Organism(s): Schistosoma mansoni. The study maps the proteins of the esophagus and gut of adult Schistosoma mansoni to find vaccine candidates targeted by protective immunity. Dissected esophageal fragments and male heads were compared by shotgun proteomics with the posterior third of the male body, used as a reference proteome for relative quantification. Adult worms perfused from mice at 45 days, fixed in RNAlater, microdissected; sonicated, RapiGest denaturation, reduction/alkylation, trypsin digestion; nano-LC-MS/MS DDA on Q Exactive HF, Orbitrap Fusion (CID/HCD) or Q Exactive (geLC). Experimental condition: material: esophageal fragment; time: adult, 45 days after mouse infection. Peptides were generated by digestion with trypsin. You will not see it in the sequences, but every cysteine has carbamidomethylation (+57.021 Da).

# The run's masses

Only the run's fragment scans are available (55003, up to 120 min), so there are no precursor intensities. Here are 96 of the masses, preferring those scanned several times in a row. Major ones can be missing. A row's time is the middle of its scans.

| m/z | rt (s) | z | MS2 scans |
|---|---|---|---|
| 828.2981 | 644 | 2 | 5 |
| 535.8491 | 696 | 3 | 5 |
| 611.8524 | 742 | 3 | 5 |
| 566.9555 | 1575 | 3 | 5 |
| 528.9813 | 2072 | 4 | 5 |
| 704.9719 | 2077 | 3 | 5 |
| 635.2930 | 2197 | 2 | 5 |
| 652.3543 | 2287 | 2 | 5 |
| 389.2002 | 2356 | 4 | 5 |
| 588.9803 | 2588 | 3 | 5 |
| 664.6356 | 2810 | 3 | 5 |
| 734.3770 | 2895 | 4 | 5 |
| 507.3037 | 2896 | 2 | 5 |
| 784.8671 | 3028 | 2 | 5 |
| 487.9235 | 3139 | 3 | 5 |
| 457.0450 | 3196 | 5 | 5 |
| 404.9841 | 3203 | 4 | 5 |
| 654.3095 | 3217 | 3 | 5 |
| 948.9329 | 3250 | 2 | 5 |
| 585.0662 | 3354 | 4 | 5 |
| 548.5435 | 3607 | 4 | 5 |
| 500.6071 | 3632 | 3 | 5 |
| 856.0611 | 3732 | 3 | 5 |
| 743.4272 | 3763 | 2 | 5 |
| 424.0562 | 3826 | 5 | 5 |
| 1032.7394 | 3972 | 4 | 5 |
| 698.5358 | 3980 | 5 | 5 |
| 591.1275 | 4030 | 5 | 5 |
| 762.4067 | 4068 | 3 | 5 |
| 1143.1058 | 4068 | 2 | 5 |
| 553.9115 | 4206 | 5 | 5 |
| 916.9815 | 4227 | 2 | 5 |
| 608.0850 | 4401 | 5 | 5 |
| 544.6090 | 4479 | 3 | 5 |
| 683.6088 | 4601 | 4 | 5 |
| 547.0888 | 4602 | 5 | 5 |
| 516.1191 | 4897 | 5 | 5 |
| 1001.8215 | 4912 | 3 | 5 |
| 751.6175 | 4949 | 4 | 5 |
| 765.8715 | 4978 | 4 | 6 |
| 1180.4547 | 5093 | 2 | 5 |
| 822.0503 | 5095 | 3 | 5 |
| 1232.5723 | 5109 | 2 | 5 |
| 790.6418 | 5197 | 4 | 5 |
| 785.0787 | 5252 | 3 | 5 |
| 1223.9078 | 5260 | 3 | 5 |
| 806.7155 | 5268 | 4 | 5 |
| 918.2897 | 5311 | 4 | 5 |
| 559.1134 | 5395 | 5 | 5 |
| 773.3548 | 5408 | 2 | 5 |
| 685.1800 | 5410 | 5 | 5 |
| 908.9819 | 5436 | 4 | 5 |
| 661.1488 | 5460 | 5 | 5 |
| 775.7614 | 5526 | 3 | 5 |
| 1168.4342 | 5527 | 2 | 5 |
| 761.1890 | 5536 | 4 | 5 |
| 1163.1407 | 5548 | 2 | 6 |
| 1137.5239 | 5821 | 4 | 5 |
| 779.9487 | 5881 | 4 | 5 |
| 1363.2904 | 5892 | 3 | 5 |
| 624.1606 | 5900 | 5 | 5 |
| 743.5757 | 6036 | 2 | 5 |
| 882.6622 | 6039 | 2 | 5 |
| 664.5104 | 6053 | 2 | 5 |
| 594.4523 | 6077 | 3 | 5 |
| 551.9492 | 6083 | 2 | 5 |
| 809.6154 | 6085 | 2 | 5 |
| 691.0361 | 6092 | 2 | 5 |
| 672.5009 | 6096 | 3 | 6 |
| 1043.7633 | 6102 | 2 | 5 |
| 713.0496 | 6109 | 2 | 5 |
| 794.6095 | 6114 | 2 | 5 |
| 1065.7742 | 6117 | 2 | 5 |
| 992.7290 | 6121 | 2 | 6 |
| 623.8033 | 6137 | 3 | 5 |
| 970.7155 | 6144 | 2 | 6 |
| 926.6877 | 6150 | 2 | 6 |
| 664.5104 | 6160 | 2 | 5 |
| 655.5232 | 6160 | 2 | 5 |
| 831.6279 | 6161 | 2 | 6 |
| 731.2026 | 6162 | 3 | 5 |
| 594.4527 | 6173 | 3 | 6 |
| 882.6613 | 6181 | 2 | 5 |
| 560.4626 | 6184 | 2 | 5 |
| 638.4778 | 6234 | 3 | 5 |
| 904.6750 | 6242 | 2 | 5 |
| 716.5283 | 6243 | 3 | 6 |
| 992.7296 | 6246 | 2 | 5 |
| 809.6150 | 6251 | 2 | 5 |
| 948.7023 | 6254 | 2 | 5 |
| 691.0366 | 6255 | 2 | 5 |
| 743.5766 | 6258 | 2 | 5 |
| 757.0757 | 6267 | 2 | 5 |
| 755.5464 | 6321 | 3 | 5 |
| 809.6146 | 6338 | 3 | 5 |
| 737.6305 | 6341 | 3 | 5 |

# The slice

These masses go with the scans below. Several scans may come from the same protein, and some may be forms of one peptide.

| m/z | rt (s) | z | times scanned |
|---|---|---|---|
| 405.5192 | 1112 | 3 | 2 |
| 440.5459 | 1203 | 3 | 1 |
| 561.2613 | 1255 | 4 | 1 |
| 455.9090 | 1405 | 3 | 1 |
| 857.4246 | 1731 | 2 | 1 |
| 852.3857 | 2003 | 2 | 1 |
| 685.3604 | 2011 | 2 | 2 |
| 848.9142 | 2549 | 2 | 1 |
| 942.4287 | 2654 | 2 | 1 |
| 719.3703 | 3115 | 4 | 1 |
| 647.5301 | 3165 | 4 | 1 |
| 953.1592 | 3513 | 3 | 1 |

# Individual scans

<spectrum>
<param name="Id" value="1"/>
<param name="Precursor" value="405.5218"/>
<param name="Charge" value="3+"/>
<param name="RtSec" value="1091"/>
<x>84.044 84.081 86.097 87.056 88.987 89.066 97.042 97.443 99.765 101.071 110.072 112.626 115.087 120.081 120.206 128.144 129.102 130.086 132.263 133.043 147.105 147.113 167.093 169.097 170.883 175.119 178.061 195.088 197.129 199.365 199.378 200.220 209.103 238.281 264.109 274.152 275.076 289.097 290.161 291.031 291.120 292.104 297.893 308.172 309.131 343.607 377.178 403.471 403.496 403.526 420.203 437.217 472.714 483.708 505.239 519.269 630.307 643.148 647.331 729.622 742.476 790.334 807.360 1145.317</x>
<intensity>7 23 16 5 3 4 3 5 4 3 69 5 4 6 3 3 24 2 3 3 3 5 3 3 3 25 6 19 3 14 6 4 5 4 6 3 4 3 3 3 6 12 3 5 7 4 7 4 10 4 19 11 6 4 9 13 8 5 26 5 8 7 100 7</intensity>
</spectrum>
Fragment ions:
- y1, 175.12
- y3, 420.20
- y4, 519.27
- y5, 647.33
- y6, 807.36
- y7++, 472.71
- y5-NH3, 630.31
- y6-NH3, 790.33
- internal GH-CO, 167.09
- internal GH, 195.09
- internal CQ, 289.10
- internal NGH, 309.13
- Imm-Q-NH3, 84.04
- Imm-N, 87.06
- Imm-Q, 101.07
- Imm-H, 110.07
- Imm-C(cam), 133.04
Call: VNGHCQVNMR (very high, 99%)

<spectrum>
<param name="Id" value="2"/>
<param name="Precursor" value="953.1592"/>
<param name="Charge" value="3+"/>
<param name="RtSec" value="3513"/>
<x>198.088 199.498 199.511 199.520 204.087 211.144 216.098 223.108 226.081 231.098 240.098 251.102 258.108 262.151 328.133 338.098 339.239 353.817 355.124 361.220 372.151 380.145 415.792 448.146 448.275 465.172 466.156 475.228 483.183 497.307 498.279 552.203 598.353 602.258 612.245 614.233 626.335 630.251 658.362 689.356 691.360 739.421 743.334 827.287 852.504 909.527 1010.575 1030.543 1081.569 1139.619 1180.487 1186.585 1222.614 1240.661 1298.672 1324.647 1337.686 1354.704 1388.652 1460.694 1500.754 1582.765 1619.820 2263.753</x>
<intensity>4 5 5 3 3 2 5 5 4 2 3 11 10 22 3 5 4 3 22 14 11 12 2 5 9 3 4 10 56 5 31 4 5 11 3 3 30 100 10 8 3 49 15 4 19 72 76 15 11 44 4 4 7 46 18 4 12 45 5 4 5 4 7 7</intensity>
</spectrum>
Fragment ions:
- y2, 262.15
- y3, 361.22
- y4, 498.28
- y5, 626.34
- y6, 739.42
- y7, 852.50
- y8, 909.53
- y9, 1010.58
- y10, 1139.62
- y11, 1240.66
- y12, 1354.70
- b2, 226.08
- b3, 355.12
- b4, 483.18
- b5, 630.25
- b6, 743.33
- b9, 1081.57
- y12-NH3, 1337.69
- y13-NH3, 1500.75
- b3-NH3, 338.10
- b4-H2O, 465.17
- b4-NH3, 466.16
- b5-H2O, 612.25
- b11-NH3, 1222.61
- a2, 198.09
- a5, 602.26
- internal PI, 211.14
- internal NT, 216.10
- internal TE, 231.10
- internal EQ-H2O, 240.10
- internal EQ, 258.11
- internal IKP, 339.24
- internal NEQ, 372.15
Call: (-17.03)-QNEQFIKPIGTTYNTETGILQHVSR (very high, 99%)
Looks chimeric with: VSGKPTPQLTWYLNDEPIEQDSITK (3+), giving y4 448.28, y6 691.36, y9 1030.54, y12 1388.65

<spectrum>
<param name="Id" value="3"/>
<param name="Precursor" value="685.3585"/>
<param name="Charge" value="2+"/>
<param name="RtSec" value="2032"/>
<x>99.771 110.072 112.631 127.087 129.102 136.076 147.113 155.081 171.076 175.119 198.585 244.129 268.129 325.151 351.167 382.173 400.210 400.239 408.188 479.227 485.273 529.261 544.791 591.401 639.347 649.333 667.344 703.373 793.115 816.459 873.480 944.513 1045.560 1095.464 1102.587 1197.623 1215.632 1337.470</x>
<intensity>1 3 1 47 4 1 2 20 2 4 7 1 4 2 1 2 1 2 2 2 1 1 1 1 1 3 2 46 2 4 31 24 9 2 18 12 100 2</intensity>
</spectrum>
Fragment ions:
- y1, 175.12
- y7, 703.37
- y8, 816.46
- y9, 873.48
- y10, 944.51
- y11, 1045.56
- y12, 1102.59
- y13, 1215.63
- b2, 155.08
- b3, 268.13
- b4, 325.15
- b8, 667.34
- y13-H2O, 1197.62
- b5-H2O, 408.19
- b6-H2O, 479.23
- b8-H2O, 649.33
- a2, 127.09
- a8, 639.35
- internal P(+15.99)G, 171.08
- internal P(+15.99)GSTGL, 529.26
Call: GPP(+15.99)GTAGLP(+15.99)GSTGLR (moderate, 75%)

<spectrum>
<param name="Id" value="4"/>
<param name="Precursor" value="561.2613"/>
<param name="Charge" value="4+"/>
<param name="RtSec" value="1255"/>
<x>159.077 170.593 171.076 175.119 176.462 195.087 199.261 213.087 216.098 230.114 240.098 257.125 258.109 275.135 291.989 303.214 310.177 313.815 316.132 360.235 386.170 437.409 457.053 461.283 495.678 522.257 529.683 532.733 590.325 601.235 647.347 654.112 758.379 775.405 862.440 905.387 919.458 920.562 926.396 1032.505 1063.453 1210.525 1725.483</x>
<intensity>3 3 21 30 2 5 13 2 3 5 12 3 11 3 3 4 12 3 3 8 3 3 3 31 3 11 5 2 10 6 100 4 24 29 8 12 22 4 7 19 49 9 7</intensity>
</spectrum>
Fragment ions:
- y1, 175.12
- y2, 303.21
- y3, 360.24
- y4, 461.28
- y5, 590.33
- y6, 647.35
- y7, 775.41
- y8, 862.44
- y9, 919.46
- y10, 1032.51
- b2, 195.09
- b9, 905.39
- b11, 1063.45
- b12, 1210.53
- y7-NH3, 758.38
- internal TG, 159.08
- internal P(+15.99)G, 171.08
- internal SQ, 216.10
- internal P(+15.99)GS-H2O, 240.10
- internal P(+15.99)GS, 258.11
- internal P(+15.99)GSQ, 386.17
Call: HGDRGPP(+15.99)GDTGFP(+15.99)GSQGETGKR (moderate, 70%)

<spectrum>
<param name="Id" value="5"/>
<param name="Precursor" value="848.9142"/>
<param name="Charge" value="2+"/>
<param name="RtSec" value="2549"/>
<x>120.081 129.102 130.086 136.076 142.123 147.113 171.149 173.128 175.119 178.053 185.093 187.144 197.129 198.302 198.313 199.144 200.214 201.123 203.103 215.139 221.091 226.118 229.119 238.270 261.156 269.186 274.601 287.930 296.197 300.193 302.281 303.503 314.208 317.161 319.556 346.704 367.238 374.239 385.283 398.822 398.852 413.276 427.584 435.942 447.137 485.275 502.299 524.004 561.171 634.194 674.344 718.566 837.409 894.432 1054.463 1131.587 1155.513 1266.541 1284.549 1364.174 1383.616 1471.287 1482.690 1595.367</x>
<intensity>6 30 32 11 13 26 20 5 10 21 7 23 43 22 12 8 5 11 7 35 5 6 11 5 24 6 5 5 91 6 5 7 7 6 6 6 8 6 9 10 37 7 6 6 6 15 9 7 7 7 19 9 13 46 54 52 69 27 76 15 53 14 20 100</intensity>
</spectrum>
Fragment ions:
- y1, 147.11
- y2, 261.16
- y3, 374.24
- y4, 502.30
- y6, 674.34
- y7, 837.41
- y8, 894.43
- y9, 1054.46
- y10, 1155.51
- y11, 1284.55
- y12, 1383.62
- y13, 1482.69
- b2, 215.14
- b3, 314.21
- b4, 413.28
- y1-H2O, 129.10
- y1-NH3, 130.09
- y4-NH3, 485.28
- y11-H2O, 1266.54
- b2-H2O, 197.13
- b3-H2O, 296.20
- a2, 187.14
- a4, 385.28
- internal VV-CO, 171.15
- internal TV-CO, 173.13
- internal VV, 199.14
- internal TV, 201.12
- internal GY, 221.09
- internal VE, 229.12
- internal TVV, 300.19
- Imm-Y, 136.08
Call: LTVVETCGYGDQINK (very high, 99%)

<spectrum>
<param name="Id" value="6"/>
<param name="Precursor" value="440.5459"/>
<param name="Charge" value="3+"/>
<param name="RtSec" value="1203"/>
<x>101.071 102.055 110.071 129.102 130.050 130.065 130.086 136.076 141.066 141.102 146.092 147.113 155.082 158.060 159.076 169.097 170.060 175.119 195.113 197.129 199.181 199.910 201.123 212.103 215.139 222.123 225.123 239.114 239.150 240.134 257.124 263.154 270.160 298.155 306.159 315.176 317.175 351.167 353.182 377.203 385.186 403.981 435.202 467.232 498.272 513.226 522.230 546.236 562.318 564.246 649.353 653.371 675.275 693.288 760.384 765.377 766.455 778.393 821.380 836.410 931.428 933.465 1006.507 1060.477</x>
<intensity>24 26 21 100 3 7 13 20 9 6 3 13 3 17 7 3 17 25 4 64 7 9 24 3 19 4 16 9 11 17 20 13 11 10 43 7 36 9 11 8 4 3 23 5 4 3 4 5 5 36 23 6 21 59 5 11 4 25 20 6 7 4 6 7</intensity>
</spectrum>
Fragment ions:
- y1, 175.12
- y2, 306.16
- y3, 435.20
- y4, 564.25
- y5, 693.29
- y6, 821.38
- y4-H2O, 546.24
- y5-H2O, 675.28
- y7-H2O, 931.43
- y8-NH3, 1060.48
- b2-H2O, 225.12
- b3-H2O, 353.18
- a1, 102.06
- a2, 215.14
- Imm-Q, 101.07
Call: ELQQKEEEMR (very high, 99%)
Looks chimeric with: WKDIESGKTEK (3+), giving y1 147.11, y3 377.20, y5 562.32, y6 649.35, y7 778.39, y9 1006.51

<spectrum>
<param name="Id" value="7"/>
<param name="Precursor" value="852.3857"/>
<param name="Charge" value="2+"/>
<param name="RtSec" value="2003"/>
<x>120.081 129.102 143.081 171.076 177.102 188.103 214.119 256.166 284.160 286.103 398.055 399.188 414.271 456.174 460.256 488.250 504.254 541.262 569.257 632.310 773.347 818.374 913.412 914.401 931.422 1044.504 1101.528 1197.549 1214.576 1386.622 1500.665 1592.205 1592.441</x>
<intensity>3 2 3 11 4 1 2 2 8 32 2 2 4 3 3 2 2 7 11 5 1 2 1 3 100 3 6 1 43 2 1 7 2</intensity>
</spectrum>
Fragment ions:
- y5, 504.25
- y6, 632.31
- y8, 818.37
- y9, 931.42
- y10, 1044.50
- y11, 1101.53
- y12, 1214.58
- y14, 1386.62
- b8, 773.35
- y9-H2O, 913.41
- y9-NH3, 914.40
- y12-NH3, 1197.55
- a2, 177.10
- internal P(+15.99)G-CO, 143.08
- internal P(+15.99)G, 171.08
- internal P(+15.99)GL, 284.16
- internal P(+15.99)GD, 286.10
- internal DP(+15.99)GL, 399.19
- internal P(+15.99)GDP(+15.99)G, 456.17
- internal P(+15.99)GDP(+15.99)GL, 569.26
- Imm-F, 120.08
Call: GFP(+15.99)GDP(+15.99)GLP(+15.99)GEQGSQGR (moderate, 70%)

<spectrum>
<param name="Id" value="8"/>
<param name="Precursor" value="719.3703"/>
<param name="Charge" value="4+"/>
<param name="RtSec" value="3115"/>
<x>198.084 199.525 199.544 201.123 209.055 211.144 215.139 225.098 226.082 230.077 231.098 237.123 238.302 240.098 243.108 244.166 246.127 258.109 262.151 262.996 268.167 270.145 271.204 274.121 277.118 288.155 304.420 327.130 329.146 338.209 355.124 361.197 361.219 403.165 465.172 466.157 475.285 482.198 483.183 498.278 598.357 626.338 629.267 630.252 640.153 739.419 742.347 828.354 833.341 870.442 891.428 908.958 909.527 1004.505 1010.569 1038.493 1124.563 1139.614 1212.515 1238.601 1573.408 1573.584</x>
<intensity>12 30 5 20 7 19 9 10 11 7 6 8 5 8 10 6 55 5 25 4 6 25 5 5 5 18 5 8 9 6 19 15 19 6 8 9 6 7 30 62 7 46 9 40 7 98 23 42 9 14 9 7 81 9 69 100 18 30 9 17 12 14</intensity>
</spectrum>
Relative to scan 2, the neutral mass is about 17.00 Da heavier. Recurring here: that scan's y2, y3, y4, y5, y6, y8, y9 and y10.
Fragment ions:
- y2, 262.15
- y3, 361.22
- y4, 498.28
- y5, 626.34
- y6, 739.42
- y8, 909.53
- y9, 1010.57
- y10, 1139.61
- b2, 243.11
- b2-H2O, 225.10
- b2-NH3, 226.08
- b3-NH3, 355.12
- b4-H2O, 482.20
- b4-NH3, 483.18
- b5-H2O, 629.27
- b5-NH3, 630.25
- b6-H2O, 742.35
- b7-H2O, 870.44
- internal PI, 211.14
- internal TE, 231.10
- internal EQ-H2O, 240.10
- internal EQ, 258.11
- internal PIG, 268.17
Call: QNEQFIKPIGTTYNTETGILQHVSR (high, 90%)

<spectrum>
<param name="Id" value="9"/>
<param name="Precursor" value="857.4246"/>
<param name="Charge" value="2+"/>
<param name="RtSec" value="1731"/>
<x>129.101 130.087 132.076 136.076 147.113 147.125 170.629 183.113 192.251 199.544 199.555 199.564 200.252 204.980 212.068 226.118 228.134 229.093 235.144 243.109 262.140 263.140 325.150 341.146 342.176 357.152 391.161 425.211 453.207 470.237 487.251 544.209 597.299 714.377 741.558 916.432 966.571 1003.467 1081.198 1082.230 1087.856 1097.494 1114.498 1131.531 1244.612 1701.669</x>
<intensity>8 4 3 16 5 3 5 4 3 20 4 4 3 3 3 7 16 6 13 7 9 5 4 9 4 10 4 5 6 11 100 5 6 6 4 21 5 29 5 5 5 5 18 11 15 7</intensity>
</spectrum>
Fragment ions:
- y1, 147.11
- y2, 262.14
- y4, 487.25
- y6, 714.38
- y8, 916.43
- y9, 1003.47
- y10, 1131.53
- y11, 1244.61
- b2, 228.13
- b3, 342.18
- b4, 470.24
- y1-H2O, 129.10
- y1-NH3, 130.09
- y5-H2O, 597.30
- y10-NH3, 1114.50
- b3-NH3, 325.15
- b4-NH3, 453.21
- internal QP, 226.12
- internal NN, 229.09
- internal NQ, 243.11
- internal PQD, 341.15
- internal NNQ, 357.15
Call: INNQLQSSDVQPQDK (very high, 99%)

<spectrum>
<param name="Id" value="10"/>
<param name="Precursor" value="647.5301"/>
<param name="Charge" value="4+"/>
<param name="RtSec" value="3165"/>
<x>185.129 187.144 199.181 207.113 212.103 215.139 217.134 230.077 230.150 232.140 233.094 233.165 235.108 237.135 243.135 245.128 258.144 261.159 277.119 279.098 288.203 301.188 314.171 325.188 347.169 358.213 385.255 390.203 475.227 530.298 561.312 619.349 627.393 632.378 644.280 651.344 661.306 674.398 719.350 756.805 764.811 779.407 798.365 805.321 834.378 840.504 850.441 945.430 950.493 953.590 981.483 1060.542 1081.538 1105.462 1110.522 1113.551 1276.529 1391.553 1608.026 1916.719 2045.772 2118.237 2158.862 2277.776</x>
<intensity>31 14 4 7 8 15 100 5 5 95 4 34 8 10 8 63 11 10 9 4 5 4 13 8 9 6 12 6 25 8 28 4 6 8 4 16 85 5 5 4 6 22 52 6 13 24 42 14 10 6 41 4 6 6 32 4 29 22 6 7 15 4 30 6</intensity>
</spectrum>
Fragment ions:
- y2, 232.14
- y3, 347.17
- y4, 475.23
- y5, 661.31
- y6, 798.37
- y7, 945.43
- y8, 1105.46
- y10, 1276.53
- y11, 1391.55
- y12++, 764.81
- y15, 1916.72
- y16, 2045.77
- y17, 2158.86
- b2, 185.13
- y5-NH3, 644.28
- internal LPF, 358.21
- internal FIE, 390.20
Call: ALPFIECNNHDGNCFHWQDGR (very high, 99%)
Looks chimeric with: VHPNLIADQIEM(+15.99)NHNQLHYYGLSPTANK (5+), giving b2 237.14, b5 561.31, b6 674.40, y9 950.49, y10 1113.55

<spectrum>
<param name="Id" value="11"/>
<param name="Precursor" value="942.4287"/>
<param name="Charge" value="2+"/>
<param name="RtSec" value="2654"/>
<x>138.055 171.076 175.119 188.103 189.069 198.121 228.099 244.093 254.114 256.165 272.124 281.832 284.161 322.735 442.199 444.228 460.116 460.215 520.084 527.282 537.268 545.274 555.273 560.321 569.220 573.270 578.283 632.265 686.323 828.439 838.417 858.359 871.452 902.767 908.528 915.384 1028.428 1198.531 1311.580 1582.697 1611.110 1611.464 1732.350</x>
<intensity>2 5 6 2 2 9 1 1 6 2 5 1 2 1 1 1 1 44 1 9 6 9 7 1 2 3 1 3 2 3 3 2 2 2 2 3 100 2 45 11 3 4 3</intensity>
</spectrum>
Fragment ions:
- y1, 175.12
- y4, 460.22
- y6, 632.27
- y8, 858.36
- y9, 915.38
- y10, 1028.43
- y12, 1198.53
- y13, 1311.58
- y16, 1582.70
- b2, 189.07
- b6, 573.27
- b7, 686.32
- b9-H2O, 838.42
- a6, 545.27
- internal P(+15.99)G, 171.08
- internal P(+15.99)GT-H2O, 254.11
- internal P(+15.99)GT, 272.12
- internal GLP(+15.99), 284.16
- internal P(+15.99)GTP(+15.99)GI, 555.27
- internal P(+15.99)GPEGD, 569.22
Call: MGLP(+15.99)GTP(+15.99)GIP(+15.99)GPEGDP(+15.99)GDR (moderate, 70%)

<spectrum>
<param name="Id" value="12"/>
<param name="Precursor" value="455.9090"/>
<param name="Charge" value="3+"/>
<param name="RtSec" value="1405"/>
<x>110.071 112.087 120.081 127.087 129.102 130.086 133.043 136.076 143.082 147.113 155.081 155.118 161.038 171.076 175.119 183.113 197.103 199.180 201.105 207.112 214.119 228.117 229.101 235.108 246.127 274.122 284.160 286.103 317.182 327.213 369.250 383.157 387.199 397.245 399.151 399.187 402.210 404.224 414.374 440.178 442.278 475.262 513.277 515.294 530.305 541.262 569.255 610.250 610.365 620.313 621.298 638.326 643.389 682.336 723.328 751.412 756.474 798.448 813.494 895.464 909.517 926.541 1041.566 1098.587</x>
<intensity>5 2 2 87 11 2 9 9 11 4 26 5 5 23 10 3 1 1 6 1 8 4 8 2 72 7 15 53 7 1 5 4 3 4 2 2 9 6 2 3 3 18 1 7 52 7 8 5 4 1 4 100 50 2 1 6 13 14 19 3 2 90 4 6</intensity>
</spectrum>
Fragment ions:
- y1, 147.11
- y3, 317.18
- y5, 530.31
- y6, 643.39
- y7, 756.47
- y8, 813.49
- y9, 926.54
- y10, 1041.57
- y11, 1098.59
- b2, 155.08
- b5, 440.18
- b7, 610.25
- b8, 723.33
- y1-H2O, 129.10
- y1-NH3, 130.09
- y5-NH3, 513.28
- y9-NH3, 909.52
- a2, 127.09
- internal P(+15.99)G-CO, 143.08
- internal P(+15.99)G, 171.08
- internal P(+15.99)GL, 284.16
- internal P(+15.99)GD, 286.10
- internal IGR, 327.21
- internal PP(+15.99)GD, 383.16
- internal P(+15.99)GLI, 397.25
- internal P(+15.99)GDP(+15.99), 399.15
- internal DP(+15.99)GL, 399.19
- internal P(+15.99)GDP(+15.99)GL, 569.26
- internal P(+15.99)GLIGR, 610.37
- Imm-R-NH3, 112.09
Call: GPP(+15.99)GDP(+15.99)GLIGRP(+15.99)GK (moderate, 70%)

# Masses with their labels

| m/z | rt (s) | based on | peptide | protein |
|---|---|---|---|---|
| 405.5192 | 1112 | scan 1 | VNGHCQVNMR | Putative collagen alpha chain (A0A5K4EV73) |
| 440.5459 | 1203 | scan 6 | ELQQKEEEMR | SEPT10 |
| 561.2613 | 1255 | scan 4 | HGDRGPP(+15.99)GDTGFP(+15.99)GSQGETGKR (uncertain) | Putative collagen alpha chain (A0A5K4EV73), if the peptide is right |
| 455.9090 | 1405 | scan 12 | GPP(+15.99)GDP(+15.99)GLIGRP(+15.99)GK (uncertain) | Putative collagen alpha chain (A0A5K4EV73), if the peptide is right |
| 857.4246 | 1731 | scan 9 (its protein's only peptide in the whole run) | INNQLQSSDVQPQDK | Lysophospholipid acyltransferase 7 (A0A3Q0KR61) (rests on one peptide) |
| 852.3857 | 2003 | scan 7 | GFP(+15.99)GDP(+15.99)GLP(+15.99)GEQGSQGR (uncertain) | Putative collagen alpha chain (A0A5K4EV73), if the peptide is right |
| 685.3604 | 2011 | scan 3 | GPP(+15.99)GTAGLP(+15.99)GSTGLR (uncertain) | Putative collagen alpha chain (A0A5K4EV73), if the peptide is right |
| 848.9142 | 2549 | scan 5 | LTVVETCGYGDQINK | SEPT10 |
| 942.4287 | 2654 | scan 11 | MGLP(+15.99)GTP(+15.99)GIP(+15.99)GPEGDP(+15.99)GDR (uncertain) | Putative collagen alpha chain (A0A5K4EV73), if the peptide is right |
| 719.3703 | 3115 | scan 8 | QNEQFIKPIGTTYNTETGILQHVSR | Putative collagen alpha chain (A0A5K4EV73) |
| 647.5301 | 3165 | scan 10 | ALPFIECNNHDGNCFHWQDGR | Putative collagen alpha chain (A0A5K4EV73) |
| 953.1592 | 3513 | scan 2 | (-17.03)-QNEQFIKPIGTTYNTETGILQHVSR | Putative collagen alpha chain (A0A5K4EV73) |

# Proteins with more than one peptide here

- Scans 1, 2, 8 and 10: 3 peptides of Putative collagen alpha chain (A0A5K4EV73). These scans cover residues 1593-1602, 1695-1715 and 1724-1748 of its 1761 residues. Scans 3, 4, 7, 11 and 12 may belong here too.
- Scans 5 and 6: 2 peptides of Septin-10 (SEPT10, A0A3Q0KDV9). These scans cover residues 96-110 and 329-338 of its 412 residues.